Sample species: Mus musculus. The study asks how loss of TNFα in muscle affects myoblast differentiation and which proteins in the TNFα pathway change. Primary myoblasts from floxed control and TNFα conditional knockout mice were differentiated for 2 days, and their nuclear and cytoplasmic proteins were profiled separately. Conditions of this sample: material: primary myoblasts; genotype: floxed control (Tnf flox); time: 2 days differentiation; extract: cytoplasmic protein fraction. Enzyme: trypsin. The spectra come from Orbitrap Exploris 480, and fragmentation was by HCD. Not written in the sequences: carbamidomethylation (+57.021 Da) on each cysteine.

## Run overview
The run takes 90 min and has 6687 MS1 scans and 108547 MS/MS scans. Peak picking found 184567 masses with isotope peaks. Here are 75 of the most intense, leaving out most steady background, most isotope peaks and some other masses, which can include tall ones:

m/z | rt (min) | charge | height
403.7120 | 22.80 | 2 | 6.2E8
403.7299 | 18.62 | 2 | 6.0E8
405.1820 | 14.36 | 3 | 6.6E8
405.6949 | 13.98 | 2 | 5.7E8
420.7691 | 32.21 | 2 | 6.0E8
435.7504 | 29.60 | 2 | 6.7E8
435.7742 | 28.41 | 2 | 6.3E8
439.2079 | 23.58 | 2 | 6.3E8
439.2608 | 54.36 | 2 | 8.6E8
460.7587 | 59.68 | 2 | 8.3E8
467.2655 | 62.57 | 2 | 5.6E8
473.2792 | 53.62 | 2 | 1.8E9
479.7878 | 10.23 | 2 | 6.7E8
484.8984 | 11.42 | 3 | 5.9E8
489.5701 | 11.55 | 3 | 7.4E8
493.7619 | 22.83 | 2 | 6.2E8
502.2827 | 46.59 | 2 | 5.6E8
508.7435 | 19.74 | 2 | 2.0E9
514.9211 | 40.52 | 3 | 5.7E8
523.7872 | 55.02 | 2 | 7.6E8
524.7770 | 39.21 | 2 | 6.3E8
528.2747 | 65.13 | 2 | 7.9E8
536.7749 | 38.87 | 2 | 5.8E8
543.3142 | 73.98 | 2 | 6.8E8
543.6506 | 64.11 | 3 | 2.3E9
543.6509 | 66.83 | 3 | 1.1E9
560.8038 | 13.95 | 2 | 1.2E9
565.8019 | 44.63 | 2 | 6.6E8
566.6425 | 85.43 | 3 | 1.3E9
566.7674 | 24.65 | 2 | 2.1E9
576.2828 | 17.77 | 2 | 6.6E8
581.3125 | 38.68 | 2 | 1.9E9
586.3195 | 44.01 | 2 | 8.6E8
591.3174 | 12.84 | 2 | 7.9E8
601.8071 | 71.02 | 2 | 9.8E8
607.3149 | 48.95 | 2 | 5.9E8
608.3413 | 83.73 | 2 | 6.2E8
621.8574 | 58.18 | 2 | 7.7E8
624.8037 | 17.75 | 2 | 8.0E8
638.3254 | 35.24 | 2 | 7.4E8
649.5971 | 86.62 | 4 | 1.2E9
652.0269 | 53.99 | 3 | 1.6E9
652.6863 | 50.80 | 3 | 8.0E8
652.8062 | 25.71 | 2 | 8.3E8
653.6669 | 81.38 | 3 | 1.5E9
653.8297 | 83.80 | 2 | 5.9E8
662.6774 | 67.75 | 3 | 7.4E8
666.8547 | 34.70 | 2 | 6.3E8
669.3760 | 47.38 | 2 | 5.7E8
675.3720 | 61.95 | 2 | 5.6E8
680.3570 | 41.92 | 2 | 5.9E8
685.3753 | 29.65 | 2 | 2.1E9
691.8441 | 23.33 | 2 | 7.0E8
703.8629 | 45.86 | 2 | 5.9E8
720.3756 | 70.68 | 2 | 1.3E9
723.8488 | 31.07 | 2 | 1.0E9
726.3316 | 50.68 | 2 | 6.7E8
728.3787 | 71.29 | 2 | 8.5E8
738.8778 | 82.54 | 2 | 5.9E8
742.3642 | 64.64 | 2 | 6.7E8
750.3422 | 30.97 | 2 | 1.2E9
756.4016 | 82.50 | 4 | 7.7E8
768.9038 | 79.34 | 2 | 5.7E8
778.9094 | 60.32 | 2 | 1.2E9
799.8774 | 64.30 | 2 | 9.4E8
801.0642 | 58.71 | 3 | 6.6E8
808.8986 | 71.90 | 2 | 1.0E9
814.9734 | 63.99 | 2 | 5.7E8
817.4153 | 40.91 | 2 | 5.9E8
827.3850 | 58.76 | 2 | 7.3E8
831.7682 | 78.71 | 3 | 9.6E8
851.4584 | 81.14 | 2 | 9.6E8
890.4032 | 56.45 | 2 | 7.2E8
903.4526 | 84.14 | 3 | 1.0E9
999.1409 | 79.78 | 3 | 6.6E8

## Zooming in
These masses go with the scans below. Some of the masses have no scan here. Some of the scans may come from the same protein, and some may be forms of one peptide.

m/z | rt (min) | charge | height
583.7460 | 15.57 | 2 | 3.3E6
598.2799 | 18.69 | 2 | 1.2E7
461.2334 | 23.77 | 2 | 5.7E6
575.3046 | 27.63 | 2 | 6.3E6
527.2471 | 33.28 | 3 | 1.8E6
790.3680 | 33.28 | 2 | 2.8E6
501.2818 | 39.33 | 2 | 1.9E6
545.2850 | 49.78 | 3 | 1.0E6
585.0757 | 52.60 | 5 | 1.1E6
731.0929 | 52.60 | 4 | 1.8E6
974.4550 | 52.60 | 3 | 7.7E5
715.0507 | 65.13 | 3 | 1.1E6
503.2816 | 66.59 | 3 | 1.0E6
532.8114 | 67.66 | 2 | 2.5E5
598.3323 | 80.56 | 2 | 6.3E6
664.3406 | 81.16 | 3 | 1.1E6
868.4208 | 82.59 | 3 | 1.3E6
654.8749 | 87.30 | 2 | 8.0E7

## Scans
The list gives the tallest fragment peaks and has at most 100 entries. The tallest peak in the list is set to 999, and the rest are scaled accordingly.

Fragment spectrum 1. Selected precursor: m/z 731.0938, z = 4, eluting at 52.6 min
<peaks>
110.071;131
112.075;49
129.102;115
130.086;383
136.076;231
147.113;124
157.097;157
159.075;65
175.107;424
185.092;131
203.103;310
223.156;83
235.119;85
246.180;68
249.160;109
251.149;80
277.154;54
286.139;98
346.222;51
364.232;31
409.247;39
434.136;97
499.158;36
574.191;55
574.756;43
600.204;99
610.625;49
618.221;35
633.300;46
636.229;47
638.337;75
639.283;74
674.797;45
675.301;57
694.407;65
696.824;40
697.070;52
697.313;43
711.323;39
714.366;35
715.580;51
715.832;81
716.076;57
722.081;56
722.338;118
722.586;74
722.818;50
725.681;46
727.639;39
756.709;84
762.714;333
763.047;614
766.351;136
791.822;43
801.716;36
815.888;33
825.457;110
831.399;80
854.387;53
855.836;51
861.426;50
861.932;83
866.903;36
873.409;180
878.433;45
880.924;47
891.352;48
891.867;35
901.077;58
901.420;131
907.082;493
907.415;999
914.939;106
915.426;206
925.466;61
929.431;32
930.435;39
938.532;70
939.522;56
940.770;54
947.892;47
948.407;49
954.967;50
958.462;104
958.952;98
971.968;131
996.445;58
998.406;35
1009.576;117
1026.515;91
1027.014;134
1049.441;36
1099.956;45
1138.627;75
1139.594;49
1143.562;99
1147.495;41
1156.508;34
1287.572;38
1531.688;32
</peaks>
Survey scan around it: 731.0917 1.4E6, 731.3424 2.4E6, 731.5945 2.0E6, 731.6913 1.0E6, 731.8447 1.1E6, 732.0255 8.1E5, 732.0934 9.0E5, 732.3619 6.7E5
Peptide: TTTGCDPHSDKPFSDHEALMATLYVK
Reliability: confident
Ions assigned:
- y24^3+ isotope, 907.415
- y20^3+ isotope, 763.047
- y24^3+, 907.082
- a2, 175.107
- y1-NH3, 130.086
- y20^3+, 762.714
- b2, 203.103
- Imm-Y, 136.076
- y23^3+, 873.409
- y18^2+ isotope, 1027.014
- Imm-H, 110.071
- b2-H2O, 185.092
- y1, 147.113
- y9, 1009.576
- y1-H2O, 129.102
- y7, 825.457
- y20^2+, 1143.562
- b3-H2O, 286.139
- int(TGCD), 434.136
- y18^2+, 1026.515
- y15^2+ isotope, 861.932
- y10, 1138.627
- y11^2+, 638.337
- y8, 938.532
- y2, 246.180
- y6, 694.407
- y16^2+, 925.466
- y25^3+, 940.770
- y22^3+, 854.387
- y15^2+, 861.426
- b13^2+, 722.818
- b17-H2O^2+, 947.892
- b6, 636.229
- y3, 409.247
- b6-H2O, 618.221

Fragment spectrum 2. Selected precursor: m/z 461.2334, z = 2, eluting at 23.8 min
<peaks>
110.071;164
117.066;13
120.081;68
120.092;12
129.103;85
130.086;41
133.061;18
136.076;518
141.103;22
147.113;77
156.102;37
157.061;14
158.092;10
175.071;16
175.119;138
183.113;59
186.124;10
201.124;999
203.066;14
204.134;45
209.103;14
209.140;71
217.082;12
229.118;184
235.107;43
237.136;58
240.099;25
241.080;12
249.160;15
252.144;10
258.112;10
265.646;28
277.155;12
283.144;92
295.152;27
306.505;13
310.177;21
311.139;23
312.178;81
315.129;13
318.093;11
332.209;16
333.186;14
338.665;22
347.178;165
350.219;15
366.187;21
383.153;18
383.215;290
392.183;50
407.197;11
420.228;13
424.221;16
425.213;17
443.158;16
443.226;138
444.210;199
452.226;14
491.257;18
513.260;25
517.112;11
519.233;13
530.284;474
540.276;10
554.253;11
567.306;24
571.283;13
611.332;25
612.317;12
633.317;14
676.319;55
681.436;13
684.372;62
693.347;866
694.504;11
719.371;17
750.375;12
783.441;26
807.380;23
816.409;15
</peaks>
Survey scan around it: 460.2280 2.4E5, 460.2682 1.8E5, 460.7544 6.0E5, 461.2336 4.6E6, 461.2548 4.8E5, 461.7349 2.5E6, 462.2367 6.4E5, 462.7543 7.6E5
Peptide: DIYFAHR
Reliability: confident
Ions assigned:
- a2, 201.124
- y5, 693.347
- Imm-Y, 136.076
- y4, 530.284
- y3, 383.215
- b2, 229.118
- y5^2+, 347.178
- Imm-H, 110.071
- y1, 175.119
- int(YF-CO), 283.144
- y2, 312.178
- Imm-F, 120.081
- y5-NH3, 676.319
- b3, 392.183
- y4^2+, 265.646
- y2-NH3, 295.152
- y4-NH3, 513.260
- int(YF), 311.139
- y5-NH3^2+, 338.665
- y3-NH3, 366.187
- int(IYF), 424.221
- int(IY-CO), 249.160
- int(AH), 209.103
- prec-H2O^2+, 452.226
- int(YFAH), 519.233
- int(IY), 277.155
- y1-NH3, 158.092

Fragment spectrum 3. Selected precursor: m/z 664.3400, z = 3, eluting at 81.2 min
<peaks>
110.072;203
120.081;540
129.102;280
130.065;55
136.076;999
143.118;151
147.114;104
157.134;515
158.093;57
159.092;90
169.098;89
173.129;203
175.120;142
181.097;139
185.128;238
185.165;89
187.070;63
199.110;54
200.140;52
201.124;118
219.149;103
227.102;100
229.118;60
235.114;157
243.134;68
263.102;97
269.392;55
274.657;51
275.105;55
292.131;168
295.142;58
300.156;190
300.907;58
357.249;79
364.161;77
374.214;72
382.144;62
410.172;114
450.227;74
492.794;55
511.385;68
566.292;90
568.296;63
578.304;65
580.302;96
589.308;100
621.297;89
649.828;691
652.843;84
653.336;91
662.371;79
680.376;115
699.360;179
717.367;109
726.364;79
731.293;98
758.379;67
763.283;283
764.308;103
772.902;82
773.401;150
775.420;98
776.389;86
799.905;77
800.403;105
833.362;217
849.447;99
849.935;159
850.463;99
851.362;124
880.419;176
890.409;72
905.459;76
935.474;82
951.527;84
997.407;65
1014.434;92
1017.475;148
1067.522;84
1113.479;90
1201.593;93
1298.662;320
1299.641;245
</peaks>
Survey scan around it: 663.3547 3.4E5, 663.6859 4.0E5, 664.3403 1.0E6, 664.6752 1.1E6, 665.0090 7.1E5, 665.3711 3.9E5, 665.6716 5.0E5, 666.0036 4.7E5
Peptide: ALDFFVPALHYEVDAQR
Reliability: confident
Ions assigned:
- Imm-Y, 136.076
- y11^2+, 649.828
- Imm-F, 120.081
- a2, 157.134
- y11, 1298.662
- b2, 185.128
- Imm-H, 110.072
- b3, 300.156
- y12^2+, 699.360
- y7, 880.419
- y13^2+ isotope, 773.401
- y8, 1017.475
- y1, 175.120
- int(LD-CO), 201.124
- int(DFF), 410.172
- b14-H2O^2+, 800.403
- int(DF), 263.102
- y10, 1201.593
- int(PA), 169.098
- y13^2+, 772.902
- y3, 374.214
- int(DA), 187.070
- int(LD), 229.118
- int(FF), 295.142
- y1-NH3, 158.093

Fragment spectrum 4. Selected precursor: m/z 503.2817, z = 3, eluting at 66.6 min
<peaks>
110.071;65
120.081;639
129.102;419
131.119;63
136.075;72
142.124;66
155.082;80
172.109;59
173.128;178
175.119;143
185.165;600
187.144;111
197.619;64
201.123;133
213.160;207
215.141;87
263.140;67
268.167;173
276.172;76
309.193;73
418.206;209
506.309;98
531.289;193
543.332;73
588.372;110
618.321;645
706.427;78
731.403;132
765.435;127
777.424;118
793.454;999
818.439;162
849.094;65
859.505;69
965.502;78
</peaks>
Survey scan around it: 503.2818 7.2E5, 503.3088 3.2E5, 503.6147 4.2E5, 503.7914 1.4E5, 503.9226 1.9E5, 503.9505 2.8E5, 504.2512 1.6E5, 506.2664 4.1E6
Peptide: FKPGLFSLSLNER
Reliability: confident
Ions assigned:
- y5, 618.321
- Imm-F, 120.081
- y3, 418.206
- y4, 531.289
- int(PGL), 268.167
- y7, 818.439
- y1, 175.119
- y6, 731.403
- b7, 777.424
- y8, 965.502
- b2, 276.172
- b5, 543.332

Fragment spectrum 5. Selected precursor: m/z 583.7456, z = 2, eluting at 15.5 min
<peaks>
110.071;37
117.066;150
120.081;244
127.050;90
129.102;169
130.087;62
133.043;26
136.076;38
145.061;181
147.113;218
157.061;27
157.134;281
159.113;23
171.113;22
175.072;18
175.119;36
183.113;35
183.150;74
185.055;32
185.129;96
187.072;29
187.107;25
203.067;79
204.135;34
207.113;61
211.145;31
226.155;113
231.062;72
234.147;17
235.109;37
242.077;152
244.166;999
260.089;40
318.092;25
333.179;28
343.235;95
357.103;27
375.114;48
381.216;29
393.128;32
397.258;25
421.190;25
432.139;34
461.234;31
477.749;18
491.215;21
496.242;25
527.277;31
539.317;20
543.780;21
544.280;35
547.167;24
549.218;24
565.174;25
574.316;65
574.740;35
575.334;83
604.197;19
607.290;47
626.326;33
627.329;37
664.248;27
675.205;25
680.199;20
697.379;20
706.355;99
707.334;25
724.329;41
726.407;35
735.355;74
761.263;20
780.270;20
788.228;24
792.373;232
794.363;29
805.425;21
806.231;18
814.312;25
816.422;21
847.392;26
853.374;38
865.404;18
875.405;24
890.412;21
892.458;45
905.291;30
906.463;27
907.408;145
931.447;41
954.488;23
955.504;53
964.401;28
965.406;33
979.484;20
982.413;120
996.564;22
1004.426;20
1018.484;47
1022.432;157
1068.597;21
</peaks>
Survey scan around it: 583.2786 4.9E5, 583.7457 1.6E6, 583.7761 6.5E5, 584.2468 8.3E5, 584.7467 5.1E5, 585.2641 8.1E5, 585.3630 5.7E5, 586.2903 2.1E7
Peptide: GSDDGCTMVPK
Reliability: confident
Ions assigned:
- y2, 244.166
- y7, 792.373
- y1, 147.113
- b2, 145.061
- y1-H2O, 129.102
- y9, 1022.432
- b3-H2O, 242.077
- a2, 117.066
- y8, 907.408
- y2-H2O, 226.155
- y3, 343.235
- b2-H2O, 127.050
- int(SD), 203.067
- y6, 735.355
- int(DD), 231.062
- y1-NH3, 130.087
- b4, 375.114
- b3, 260.089
- prec-H2O^2+, 574.740
- b5, 432.139
- int(CTM), 393.128
- int(SD-H2O), 185.055
- b4-H2O, 357.103
- Imm-C(cam), 133.043
- b7-H2O, 675.205
- int(SDD), 318.092
- y9-H2O, 1004.426
- int(SD-CO), 175.072

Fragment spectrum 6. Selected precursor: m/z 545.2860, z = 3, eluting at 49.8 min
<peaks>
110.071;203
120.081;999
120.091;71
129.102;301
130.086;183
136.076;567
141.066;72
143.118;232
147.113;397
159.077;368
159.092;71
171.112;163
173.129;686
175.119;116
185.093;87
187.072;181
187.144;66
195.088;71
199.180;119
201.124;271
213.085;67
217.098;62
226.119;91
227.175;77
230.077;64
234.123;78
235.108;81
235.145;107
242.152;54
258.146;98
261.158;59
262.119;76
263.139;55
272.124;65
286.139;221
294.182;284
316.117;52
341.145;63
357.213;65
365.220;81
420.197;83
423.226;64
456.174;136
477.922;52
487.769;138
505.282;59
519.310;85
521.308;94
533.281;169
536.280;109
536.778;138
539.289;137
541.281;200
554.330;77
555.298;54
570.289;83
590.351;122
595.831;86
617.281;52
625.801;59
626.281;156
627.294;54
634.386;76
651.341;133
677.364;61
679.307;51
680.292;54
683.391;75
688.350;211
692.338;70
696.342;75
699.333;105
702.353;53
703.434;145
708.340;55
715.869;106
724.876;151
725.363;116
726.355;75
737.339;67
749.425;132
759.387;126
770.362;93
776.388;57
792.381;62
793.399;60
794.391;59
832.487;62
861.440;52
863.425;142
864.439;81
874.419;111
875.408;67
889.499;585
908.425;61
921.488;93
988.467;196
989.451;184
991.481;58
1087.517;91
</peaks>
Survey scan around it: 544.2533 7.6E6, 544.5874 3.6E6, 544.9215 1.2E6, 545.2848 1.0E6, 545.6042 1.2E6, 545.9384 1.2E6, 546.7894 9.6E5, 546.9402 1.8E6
Peptide: GHPQIYQQQFIFK
Reliability: fairly confident
Ions assigned:
- Imm-F, 120.081
- Imm-Y, 136.076
- y1, 147.113
- y1-H2O, 129.102
- y2, 294.182
- Imm-H, 110.071
- y1-NH3, 130.086
- b5, 533.281
- prec-H2O^3+, 539.289
- int(QFIF), 536.280
- y7-NH3, 921.488
- b4, 420.197
- y4, 554.330
- b6, 696.342
- b2, 195.088
- b6-NH3, 679.307
Further peaks fit a co-eluting peptide: SLGEIAALTSK [z=2] - b2 201.124, b3 258.146, y5 519.310, y6 590.351, y7 703.434, y9 889.499

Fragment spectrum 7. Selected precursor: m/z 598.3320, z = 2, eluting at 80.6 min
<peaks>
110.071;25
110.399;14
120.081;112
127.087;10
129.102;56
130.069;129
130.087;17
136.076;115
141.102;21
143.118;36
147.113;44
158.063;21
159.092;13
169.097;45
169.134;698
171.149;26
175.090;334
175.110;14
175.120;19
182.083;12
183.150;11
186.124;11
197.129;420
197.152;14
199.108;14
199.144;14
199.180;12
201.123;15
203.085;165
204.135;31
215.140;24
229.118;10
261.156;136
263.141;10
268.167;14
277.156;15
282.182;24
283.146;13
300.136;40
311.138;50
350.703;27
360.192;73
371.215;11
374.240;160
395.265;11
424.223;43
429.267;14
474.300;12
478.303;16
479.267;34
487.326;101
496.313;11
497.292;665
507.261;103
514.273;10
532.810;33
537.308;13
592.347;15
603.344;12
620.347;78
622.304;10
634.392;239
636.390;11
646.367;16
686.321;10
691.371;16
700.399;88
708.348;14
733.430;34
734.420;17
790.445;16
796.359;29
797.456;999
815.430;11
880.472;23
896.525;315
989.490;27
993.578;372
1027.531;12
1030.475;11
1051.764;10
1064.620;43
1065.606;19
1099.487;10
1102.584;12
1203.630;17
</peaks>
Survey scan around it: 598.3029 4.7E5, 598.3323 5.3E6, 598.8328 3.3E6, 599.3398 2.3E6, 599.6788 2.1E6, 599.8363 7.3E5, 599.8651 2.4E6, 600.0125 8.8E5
Peptide: MAPVYFILGGK
Reliability: confident
Ions assigned:
- y7, 797.456
- int(PV-CO), 169.134
- y9^2+, 497.292
- int(PV), 197.129
- y9, 993.578
- a2, 175.090
- y8, 896.525
- y6, 634.392
- b2, 203.085
- y4, 374.240
- y3, 261.156
- Imm-Y, 136.076
- Imm-F, 120.081
- int(PVYF), 507.261
- y5, 487.326
- int(PVYFI), 620.347
- int(PVY), 360.192
- y1-H2O, 129.102
- int(YF), 311.138
- int(AP), 169.097
- y1, 147.113
- y10, 1064.620
- int(YFI), 424.223
- b3, 300.136
- int(PVYFIL), 733.430
- y10^2+, 532.810
- y2, 204.135
- int(AP-CO), 141.102
- y1-NH3, 130.087
- int(APV), 268.167
- int(YFIL), 537.308
- int(YF-CO), 283.146
- y2-H2O, 186.124
- int(VY), 263.141

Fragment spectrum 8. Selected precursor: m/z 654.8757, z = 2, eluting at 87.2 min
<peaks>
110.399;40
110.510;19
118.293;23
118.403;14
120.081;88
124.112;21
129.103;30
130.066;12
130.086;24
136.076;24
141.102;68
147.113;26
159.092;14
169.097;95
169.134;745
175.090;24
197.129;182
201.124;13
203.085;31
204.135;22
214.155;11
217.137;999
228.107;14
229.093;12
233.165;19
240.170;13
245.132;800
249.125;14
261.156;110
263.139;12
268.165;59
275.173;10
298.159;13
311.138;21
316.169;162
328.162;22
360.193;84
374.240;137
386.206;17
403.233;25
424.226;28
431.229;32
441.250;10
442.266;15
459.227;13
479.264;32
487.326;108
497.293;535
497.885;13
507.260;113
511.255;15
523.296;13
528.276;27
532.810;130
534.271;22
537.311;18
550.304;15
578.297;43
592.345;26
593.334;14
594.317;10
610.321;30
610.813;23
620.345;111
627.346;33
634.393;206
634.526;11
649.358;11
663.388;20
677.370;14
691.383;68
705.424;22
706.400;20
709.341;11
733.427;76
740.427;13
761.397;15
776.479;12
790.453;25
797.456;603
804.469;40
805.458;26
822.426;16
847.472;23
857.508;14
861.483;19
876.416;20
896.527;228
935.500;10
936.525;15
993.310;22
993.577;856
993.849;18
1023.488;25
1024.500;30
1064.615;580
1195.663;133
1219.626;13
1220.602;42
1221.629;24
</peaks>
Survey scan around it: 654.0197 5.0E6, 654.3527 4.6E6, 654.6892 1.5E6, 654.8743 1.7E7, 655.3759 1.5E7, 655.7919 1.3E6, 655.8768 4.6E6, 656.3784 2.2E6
Compared with scan 7, the neutral mass is about 113.09 Da heavier. The peaks in common include scan 7's y5, y6, y7, y8, y9, y9^2+, y10 and y10^2+. Shifted by that mass: that scan's b2 to 316.169 (b3 here).
Peptide: IMAPVYFILGGK
Reliability: confident
Ions assigned:
- a2, 217.137
- y9, 993.577
- b2, 245.132
- int(PV-CO), 169.134
- y7, 797.456
- y10, 1064.615
- y9^2+, 497.293
- y8, 896.527
- y6, 634.393
- int(PV), 197.129
- b3, 316.169
- y4, 374.240
- y11, 1195.663
- y10^2+, 532.810
- int(PVYF), 507.260
- int(PVYFI), 620.345
- y3, 261.156
- y5, 487.326
- int(AP), 169.097
- Imm-F, 120.081
- int(PVY), 360.193
- int(PVYFIL), 733.427
- int(AP-CO), 141.102
- int(APV), 268.165
- int(APVY), 431.229
- int(MA), 203.085
- y1-H2O, 129.103
- int(YFI), 424.226
- y1, 147.113
- Imm-Y, 136.076
- int(MA-CO), 175.090
- y1-NH3, 130.086
- y2, 204.135
- int(YF), 311.138
- int(YFIL), 537.311
- b7, 822.426
- int(VYFI), 523.296
- b3-H2O, 298.159
- int(VY), 263.139
- b8, 935.500

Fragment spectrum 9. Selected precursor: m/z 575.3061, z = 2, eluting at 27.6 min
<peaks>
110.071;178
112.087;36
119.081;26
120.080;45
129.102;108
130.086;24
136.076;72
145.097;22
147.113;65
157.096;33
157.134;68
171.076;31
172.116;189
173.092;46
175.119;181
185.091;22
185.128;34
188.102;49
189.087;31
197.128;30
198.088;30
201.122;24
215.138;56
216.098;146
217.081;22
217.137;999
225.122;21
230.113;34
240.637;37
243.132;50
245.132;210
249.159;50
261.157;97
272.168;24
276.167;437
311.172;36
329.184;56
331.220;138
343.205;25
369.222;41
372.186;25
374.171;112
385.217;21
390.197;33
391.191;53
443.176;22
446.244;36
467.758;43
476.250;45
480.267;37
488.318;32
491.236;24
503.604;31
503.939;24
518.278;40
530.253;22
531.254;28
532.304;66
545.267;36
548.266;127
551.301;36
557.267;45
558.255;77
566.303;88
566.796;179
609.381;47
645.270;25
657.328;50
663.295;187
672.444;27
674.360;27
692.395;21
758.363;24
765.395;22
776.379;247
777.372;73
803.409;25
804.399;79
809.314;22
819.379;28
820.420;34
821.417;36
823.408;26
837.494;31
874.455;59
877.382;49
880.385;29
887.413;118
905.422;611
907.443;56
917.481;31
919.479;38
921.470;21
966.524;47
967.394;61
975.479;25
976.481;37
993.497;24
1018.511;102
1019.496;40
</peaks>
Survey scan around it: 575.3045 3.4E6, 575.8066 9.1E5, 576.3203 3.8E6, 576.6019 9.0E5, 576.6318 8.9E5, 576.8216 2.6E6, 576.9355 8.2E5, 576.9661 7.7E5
Peptide: NTLFIDDRR
Reliability: confident
Ions assigned:
- y1, 175.119
- prec-NH3^2+, 566.796
- b2, 216.098
- y2, 331.220
- prec-H2O^2+, 566.303
- y6-NH3, 804.399
- b3, 329.184
- y5-NH3, 657.328
- a2, 188.102
- b4, 476.250
- Imm-F, 120.080
- y7^2+, 467.758
- y8^2+, 518.278
- y6, 821.417
- Imm-R-NH3, 112.087
- b3-H2O, 311.172
- y3, 446.244
- y7-NH3, 917.481
- b2-H2O, 198.088
- b7, 819.379
- y5, 674.360
- y6-H2O, 803.409
- b8, 975.479

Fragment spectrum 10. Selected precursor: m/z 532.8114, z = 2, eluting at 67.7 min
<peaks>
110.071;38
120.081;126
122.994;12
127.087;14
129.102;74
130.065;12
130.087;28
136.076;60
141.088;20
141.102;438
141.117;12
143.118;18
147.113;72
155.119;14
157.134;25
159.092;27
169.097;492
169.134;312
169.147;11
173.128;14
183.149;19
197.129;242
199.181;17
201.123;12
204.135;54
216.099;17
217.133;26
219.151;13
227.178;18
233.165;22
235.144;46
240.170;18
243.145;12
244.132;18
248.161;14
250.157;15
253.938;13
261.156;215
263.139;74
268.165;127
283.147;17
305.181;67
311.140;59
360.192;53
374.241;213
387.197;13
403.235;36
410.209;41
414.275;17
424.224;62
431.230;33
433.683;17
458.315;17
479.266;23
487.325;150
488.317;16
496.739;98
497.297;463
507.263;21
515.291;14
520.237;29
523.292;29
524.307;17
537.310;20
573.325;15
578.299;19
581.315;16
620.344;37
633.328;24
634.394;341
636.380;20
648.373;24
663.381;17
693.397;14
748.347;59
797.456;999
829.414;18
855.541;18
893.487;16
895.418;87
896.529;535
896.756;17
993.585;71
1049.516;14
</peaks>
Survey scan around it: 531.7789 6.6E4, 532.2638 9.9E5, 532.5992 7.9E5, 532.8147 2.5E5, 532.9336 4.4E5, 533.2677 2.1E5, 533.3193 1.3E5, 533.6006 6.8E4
Compared with scan 7, this peptide measures about 131.04 Da lighter. Recurring here: that scan's y3, y4, y5, y6, y7, y8, y9 and y9^2+. Shifted by that mass: that scan's b3 to 169.097 (b2 here).
Peptide: APVYFILGGK
Reliability: confident
Ions assigned:
- y7, 797.456
- y8, 896.529
- b2, 169.097
- y9^2+, 497.297
- a2, 141.102
- y6, 634.394
- int(PV-CO), 169.134
- int(PV), 197.129
- y3, 261.156
- y4, 374.241
- y5, 487.325
- b3, 268.165
- Imm-F, 120.081
- int(VY), 263.139
- y1-H2O, 129.102
- y1, 147.113
- y9, 993.585
- int(YFI), 424.224
- Imm-Y, 136.076
- int(YF), 311.140
- y2, 204.135
- int(PVY), 360.192
- int(VY-CO), 235.144
- int(VYF), 410.209
- int(PVYFI), 620.344
- a4, 403.235
- b4, 431.230
- int(VYFI), 523.292
- y1-NH3, 130.087
- int(PVYF), 507.263
- int(YFIL), 537.310
- b5, 578.299
- a3, 240.170
- y3-NH3, 244.132
- int(IL), 227.178
- int(YF-CO), 283.147
- int(IL-CO), 199.181
- b3-H2O, 250.157
- y3-H2O, 243.145

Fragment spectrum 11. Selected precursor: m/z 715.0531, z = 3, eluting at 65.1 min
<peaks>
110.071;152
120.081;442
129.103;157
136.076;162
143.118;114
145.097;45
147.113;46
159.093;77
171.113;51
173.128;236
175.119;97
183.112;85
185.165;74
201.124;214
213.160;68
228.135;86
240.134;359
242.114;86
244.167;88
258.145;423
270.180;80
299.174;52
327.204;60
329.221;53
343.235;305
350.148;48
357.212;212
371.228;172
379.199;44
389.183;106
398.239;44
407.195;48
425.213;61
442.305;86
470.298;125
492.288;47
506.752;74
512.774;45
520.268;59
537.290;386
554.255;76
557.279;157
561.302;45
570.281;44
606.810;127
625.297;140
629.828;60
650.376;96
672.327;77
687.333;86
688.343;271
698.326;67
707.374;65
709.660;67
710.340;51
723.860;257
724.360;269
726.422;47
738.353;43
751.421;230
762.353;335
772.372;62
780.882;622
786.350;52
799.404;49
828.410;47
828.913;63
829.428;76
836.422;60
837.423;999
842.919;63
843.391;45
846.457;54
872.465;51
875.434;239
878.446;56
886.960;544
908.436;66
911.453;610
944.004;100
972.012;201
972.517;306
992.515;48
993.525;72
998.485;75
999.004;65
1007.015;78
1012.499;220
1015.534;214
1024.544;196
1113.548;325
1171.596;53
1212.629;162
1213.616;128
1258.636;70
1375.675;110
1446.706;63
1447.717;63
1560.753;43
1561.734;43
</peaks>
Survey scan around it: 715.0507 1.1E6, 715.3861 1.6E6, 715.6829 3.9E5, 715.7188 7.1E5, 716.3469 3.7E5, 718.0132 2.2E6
Peptide: LSGLVLNAYVTHLHAEYSR
Reliability: fairly confident
Ions assigned:
- y14^2+, 837.423
- y13^2+, 780.882
- y15^2+, 886.960
- b3, 258.145
- b3-H2O, 240.134
- y6, 762.353
- y9, 1113.548
- y17^2+ isotope, 972.517
- a4, 343.235
- y11^2+, 688.343
- y12^2+ isotope, 724.360
- y12^2+, 723.860
- y7, 875.434
- a2, 173.128
- y8, 1012.499
- y18^2+, 1015.534
- b2, 201.124
- int(SGLV), 357.212
- y17^2+, 972.012
- b4, 371.228
- Imm-Y, 136.076
- y10, 1212.629
- y9^2+, 557.279
- Imm-H, 110.071
- y5, 625.297
- y10^2+, 606.810
- b5, 470.298
- int(GL-CO), 143.118
- y11, 1375.675
- y1, 175.119
- a5, 442.305
- int(LN), 228.135
- b2-H2O, 183.112
- int(GLV), 270.180
- y18-NH3^2+, 1007.015
- y4, 554.255
- y8^2+, 506.752
- int(LV-CO), 185.165
- int(LV), 213.160
- y12 isotope, 1447.717
- y14-NH3^2+, 828.913
- y12, 1446.706
- y13-NH3^2+, 772.372
- y3, 425.213
- int(VLN), 327.204
- y15-NH3^2+, 878.446
- int(LNA), 299.174
- int(GL), 171.113
- y14-H2O^2+, 828.410
- int(VLNA), 398.239
- y13, 1560.753

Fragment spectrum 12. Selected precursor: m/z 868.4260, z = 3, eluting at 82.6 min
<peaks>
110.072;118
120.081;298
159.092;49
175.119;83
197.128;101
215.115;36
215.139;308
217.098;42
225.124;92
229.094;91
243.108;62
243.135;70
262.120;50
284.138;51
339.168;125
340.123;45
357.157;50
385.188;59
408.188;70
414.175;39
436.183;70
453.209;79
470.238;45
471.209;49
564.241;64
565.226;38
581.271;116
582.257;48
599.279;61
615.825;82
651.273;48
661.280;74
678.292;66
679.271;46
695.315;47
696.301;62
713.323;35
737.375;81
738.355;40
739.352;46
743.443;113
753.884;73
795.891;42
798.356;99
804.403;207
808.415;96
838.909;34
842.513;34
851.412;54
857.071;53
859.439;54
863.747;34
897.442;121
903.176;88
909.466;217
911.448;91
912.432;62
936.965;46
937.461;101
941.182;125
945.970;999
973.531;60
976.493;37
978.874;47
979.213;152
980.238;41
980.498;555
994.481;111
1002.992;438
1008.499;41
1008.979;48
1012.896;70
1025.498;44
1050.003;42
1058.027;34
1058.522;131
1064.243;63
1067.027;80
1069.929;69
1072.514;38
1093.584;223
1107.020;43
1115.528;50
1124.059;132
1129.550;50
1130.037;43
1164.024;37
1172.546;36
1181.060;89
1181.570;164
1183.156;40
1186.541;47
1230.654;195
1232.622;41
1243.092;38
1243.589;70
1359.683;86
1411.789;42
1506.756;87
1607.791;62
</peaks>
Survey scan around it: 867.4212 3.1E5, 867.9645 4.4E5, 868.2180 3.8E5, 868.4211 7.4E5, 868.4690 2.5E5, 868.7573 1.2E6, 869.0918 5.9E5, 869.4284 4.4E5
Peptide: ELNNQNPWTFEHIATANMFGIR
Reliability: confident
Ions assigned:
- y16^2+, 945.970
- y9, 980.498
- y17^2+, 1002.992
- a2, 215.139
- Imm-F, 120.081
- y10, 1093.584
- y8, 909.466
- y14^2+, 804.403
- y11, 1230.654
- y20^2+ isotope, 1181.570
- b3-H2O, 339.168
- y15^2+, 897.442
- Imm-H, 110.072
- b5-H2O, 581.271
- y17-NH3^2+, 994.481
- y16-NH3^2+, 937.461
- int(PWTFEH), 798.356
- y7, 808.415
- b2-H2O, 225.124
- int(NN), 229.094
- y20^2+, 1181.060
- y13, 1506.756
- y12, 1359.683
- y1, 175.119
- y11^2+, 615.825
- y6, 737.375
- y18^2+, 1067.027
- b4-H2O, 453.209
- y13^2+, 753.884
- b2, 243.135
- int(NQ), 243.108
- y14, 1607.791
- b6-NH3, 696.301
- b5, 599.279
- int(PWT), 385.188
- int(PW), 284.138
- y19-NH3^2+, 1115.528
- Imm-W, 159.092
- b5-NH3, 582.257
- b6-H2O, 695.315
- y16-H2O^2+, 936.965
- int(LNNQ), 470.238
- y14-NH3^2+, 795.891
- int(FEH), 414.175
- int(NQ-CO), 215.115
- y20-NH3^2+, 1172.546
- b6, 713.323
- y18-H2O^2+, 1058.027

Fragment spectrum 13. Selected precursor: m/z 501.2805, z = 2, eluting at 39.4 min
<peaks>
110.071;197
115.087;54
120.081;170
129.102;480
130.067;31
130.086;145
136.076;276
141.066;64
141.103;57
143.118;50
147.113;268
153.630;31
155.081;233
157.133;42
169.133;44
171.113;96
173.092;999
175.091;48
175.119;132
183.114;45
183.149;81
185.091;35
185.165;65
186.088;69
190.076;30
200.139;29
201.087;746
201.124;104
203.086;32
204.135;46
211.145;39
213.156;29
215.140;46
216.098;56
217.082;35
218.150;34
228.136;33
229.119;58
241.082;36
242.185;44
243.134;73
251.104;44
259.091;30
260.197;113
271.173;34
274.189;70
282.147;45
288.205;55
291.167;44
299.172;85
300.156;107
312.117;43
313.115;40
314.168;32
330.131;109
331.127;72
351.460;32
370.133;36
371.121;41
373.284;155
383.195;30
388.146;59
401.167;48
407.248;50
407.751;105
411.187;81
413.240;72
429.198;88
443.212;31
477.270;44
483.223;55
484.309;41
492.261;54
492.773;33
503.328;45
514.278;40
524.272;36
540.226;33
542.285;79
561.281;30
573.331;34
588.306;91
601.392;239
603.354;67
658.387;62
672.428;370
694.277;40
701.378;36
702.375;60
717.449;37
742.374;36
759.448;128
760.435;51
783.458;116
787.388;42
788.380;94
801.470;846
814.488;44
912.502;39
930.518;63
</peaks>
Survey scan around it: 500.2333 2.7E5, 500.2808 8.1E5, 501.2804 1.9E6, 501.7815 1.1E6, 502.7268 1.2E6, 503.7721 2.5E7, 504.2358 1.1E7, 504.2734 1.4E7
Peptide: AEEAVELLK
Reliability: confident
Ions assigned:
- a2, 173.092
- y7, 801.470
- b2, 201.087
- y1-H2O, 129.102
- y6, 672.428
- y1, 147.113
- y5, 601.392
- y3, 373.284
- y1-NH3, 130.086
- y7-H2O, 783.458
- y2, 260.197
- b3, 330.131
- int(EAV), 300.156
- int(VE-CO), 201.124
- int(AV), 171.113
- int(EEAV), 429.198
- int(EL), 243.134
- int(AVEL), 413.240
- y8, 930.518
- int(VE), 229.119
- int(AV-CO), 143.118
- b4, 401.167
- int(EL-CO), 215.140
- int(EAV-H2O), 282.147
- y2-H2O, 242.185
- b3-H2O, 312.117
- y4-H2O, 484.309
- y8-H2O, 912.502
- int(EE-H2O), 241.082
- prec-NH3^2+, 492.773
- int(EE), 259.091

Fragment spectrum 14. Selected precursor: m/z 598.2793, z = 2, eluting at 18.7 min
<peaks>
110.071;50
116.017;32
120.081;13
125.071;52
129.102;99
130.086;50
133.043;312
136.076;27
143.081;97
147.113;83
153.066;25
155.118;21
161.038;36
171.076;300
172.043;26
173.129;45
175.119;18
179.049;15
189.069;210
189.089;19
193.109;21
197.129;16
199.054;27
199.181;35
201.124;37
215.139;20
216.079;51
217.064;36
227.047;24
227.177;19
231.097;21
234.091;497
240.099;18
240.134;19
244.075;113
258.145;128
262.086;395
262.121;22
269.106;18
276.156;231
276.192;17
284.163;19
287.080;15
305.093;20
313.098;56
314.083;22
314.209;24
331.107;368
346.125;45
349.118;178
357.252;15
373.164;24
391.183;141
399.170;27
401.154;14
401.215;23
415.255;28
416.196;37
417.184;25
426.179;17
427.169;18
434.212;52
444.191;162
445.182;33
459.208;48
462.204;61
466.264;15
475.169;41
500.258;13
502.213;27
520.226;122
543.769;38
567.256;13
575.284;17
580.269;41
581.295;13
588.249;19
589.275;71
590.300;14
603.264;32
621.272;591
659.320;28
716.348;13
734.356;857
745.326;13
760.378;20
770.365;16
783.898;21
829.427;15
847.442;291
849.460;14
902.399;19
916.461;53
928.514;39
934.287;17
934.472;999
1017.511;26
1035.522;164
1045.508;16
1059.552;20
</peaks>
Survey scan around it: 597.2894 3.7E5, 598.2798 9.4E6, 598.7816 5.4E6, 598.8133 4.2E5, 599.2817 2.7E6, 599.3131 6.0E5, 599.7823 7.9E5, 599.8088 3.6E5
Peptide: CTSIITEDEK
Reliability: confident
Ions assigned:
- y8, 934.472
- y6, 734.356
- y5, 621.272
- a2, 234.091
- b2, 262.086
- b3-H2O, 331.107
- a1, 133.043
- int(TS-H2O), 171.076
- y7, 847.442
- y2, 276.156
- b3, 349.118
- y9, 1035.522
- b4-H2O, 444.191
- y3, 391.183
- y2-H2O, 258.145
- y4, 520.226
- b2-H2O, 244.075
- y1-H2O, 129.102
- y1, 147.113
- prec-H2O^2+, 589.275
- b4, 462.204
- y8-H2O, 916.461
- y1-NH3, 130.086
- int(ITED), 459.208
- int(SI-CO), 173.129
- int(TED), 346.125
- int(TEDE), 475.169
- int(SI), 201.124
- int(II-CO), 199.181
- y5-H2O, 603.264
- int(TSII), 415.255
- y4-H2O, 502.213
- y9-H2O, 1017.511
- int(SII), 314.209
- int(TE), 231.097
- int(IT), 215.139
- b8-H2O, 902.399
- int(II), 227.177
- int(TS), 189.089
- b5, 575.284
- int(IT-H2O), 197.129
- y7-H2O, 829.427
- y6-H2O, 716.348

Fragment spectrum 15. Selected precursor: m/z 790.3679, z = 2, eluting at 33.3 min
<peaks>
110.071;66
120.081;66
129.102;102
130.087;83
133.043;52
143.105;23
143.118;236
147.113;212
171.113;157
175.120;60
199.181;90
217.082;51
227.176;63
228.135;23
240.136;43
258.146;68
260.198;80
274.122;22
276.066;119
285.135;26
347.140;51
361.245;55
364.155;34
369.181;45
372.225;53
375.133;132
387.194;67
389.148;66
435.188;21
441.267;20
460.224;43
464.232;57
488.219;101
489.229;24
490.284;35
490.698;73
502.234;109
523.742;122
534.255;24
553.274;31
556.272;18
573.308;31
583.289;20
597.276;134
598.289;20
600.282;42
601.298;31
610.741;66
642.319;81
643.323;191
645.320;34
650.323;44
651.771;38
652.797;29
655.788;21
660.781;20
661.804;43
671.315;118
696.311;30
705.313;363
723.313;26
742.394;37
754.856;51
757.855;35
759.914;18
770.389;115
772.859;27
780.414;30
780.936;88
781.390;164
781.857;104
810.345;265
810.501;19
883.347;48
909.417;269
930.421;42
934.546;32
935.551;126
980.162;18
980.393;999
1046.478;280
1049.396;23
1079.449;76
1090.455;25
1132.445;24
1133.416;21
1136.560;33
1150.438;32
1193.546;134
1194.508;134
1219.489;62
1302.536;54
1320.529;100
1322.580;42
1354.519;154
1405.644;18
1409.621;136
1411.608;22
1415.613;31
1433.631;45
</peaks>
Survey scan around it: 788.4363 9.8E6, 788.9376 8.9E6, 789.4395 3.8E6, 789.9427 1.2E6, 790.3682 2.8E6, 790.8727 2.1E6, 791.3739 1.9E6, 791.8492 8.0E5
Peptide: AVSEFHVCCETLK
Reliability: confident
Ions assigned:
- y11^2+, 705.313
- y8, 1046.478
- y7, 909.417
- y6, 810.345
- a2, 143.118
- y1, 147.113
- a6, 643.323
- b2, 171.113
- y11, 1409.621
- y9, 1193.546
- y9^2+, 597.276
- y8^2+, 523.742
- b6, 671.315
- b7, 770.389
- prec-NH3^2+, 781.857
- y1-H2O, 129.102
- b11, 1320.529
- y1-NH3, 130.087
- y2, 260.198
- b3, 258.146
- b4, 387.194
- Imm-F, 120.081
- Imm-H, 110.071
- b10, 1219.489
- y3, 361.245
- b11-H2O, 1302.536
- Imm-C(cam), 133.043
- int(SE), 217.082
- y12^2+, 754.856
- b4-H2O, 369.181
- b12, 1433.631
- y5, 650.323
- b3-H2O, 240.136
- y10^2+, 661.804
- y10, 1322.580
- b8, 930.421
- b11-H2O^2+, 651.771
- a7, 742.394
- y4, 490.284
- b12-H2O, 1415.613
- y11-H2O^2+, 696.311
- y10-H2O^2+, 652.797
- int(FH), 285.135
- b9, 1090.455
- b5, 534.255
- b11^2+, 660.781

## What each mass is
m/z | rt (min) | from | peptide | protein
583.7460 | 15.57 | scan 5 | GSDDGCTMVPK | Smpd2
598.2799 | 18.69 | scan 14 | CTSIITEDEK | Asah1
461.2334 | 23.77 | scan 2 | DIYFAHR | Smpd2
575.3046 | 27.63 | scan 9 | NTLFIDDRR | Asah1
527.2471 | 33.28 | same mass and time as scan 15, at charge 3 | AVSEFHVCCETLK | Smpd2
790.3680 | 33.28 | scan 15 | AVSEFHVCCETLK | Smpd2
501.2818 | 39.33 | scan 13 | AEEAVELLK | Adat2
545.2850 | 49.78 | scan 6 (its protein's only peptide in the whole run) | GHPQIYQQQFIFK | Adgrf5 (rests on one peptide)
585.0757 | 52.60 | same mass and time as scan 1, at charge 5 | TTTGCDPHSDKPFSDHEALMATLYVK | Smpd2
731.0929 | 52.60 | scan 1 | TTTGCDPHSDKPFSDHEALMATLYVK | Smpd2
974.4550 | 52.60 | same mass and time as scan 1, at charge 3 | TTTGCDPHSDKPFSDHEALMATLYVK | Smpd2
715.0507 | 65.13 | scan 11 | LSGLVLNAYVTHLHAEYSR | Smpd2
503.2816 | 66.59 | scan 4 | FKPGLFSLSLNER | Asah1
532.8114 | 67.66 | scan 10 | APVYFILGGK | Asah1
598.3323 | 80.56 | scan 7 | MAPVYFILGGK | Asah1
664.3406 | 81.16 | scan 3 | ALDFFVPALHYEVDAQR | Ulk3
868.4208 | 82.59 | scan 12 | ELNNQNPWTFEHIATANMFGIR | Mrpl16
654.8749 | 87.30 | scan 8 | IMAPVYFILGGK | Asah1

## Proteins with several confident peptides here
- Scans 1, 2, 5, 11 and 15: 5 peptides of Sphingomyelin phosphodiesterase 2 (Smpd2, O70572). These scans cover residues 125-143, 146-152, 209-219 and 244-282 of its 419 residues.
- Scans 4, 7, 8, 9, 10 and 14: 6 peptides of Acid ceramidase (Asah1, Q9WV54). These scans cover residues 142-151, 213-225, 274-285 and 325-333 of its 394 residues.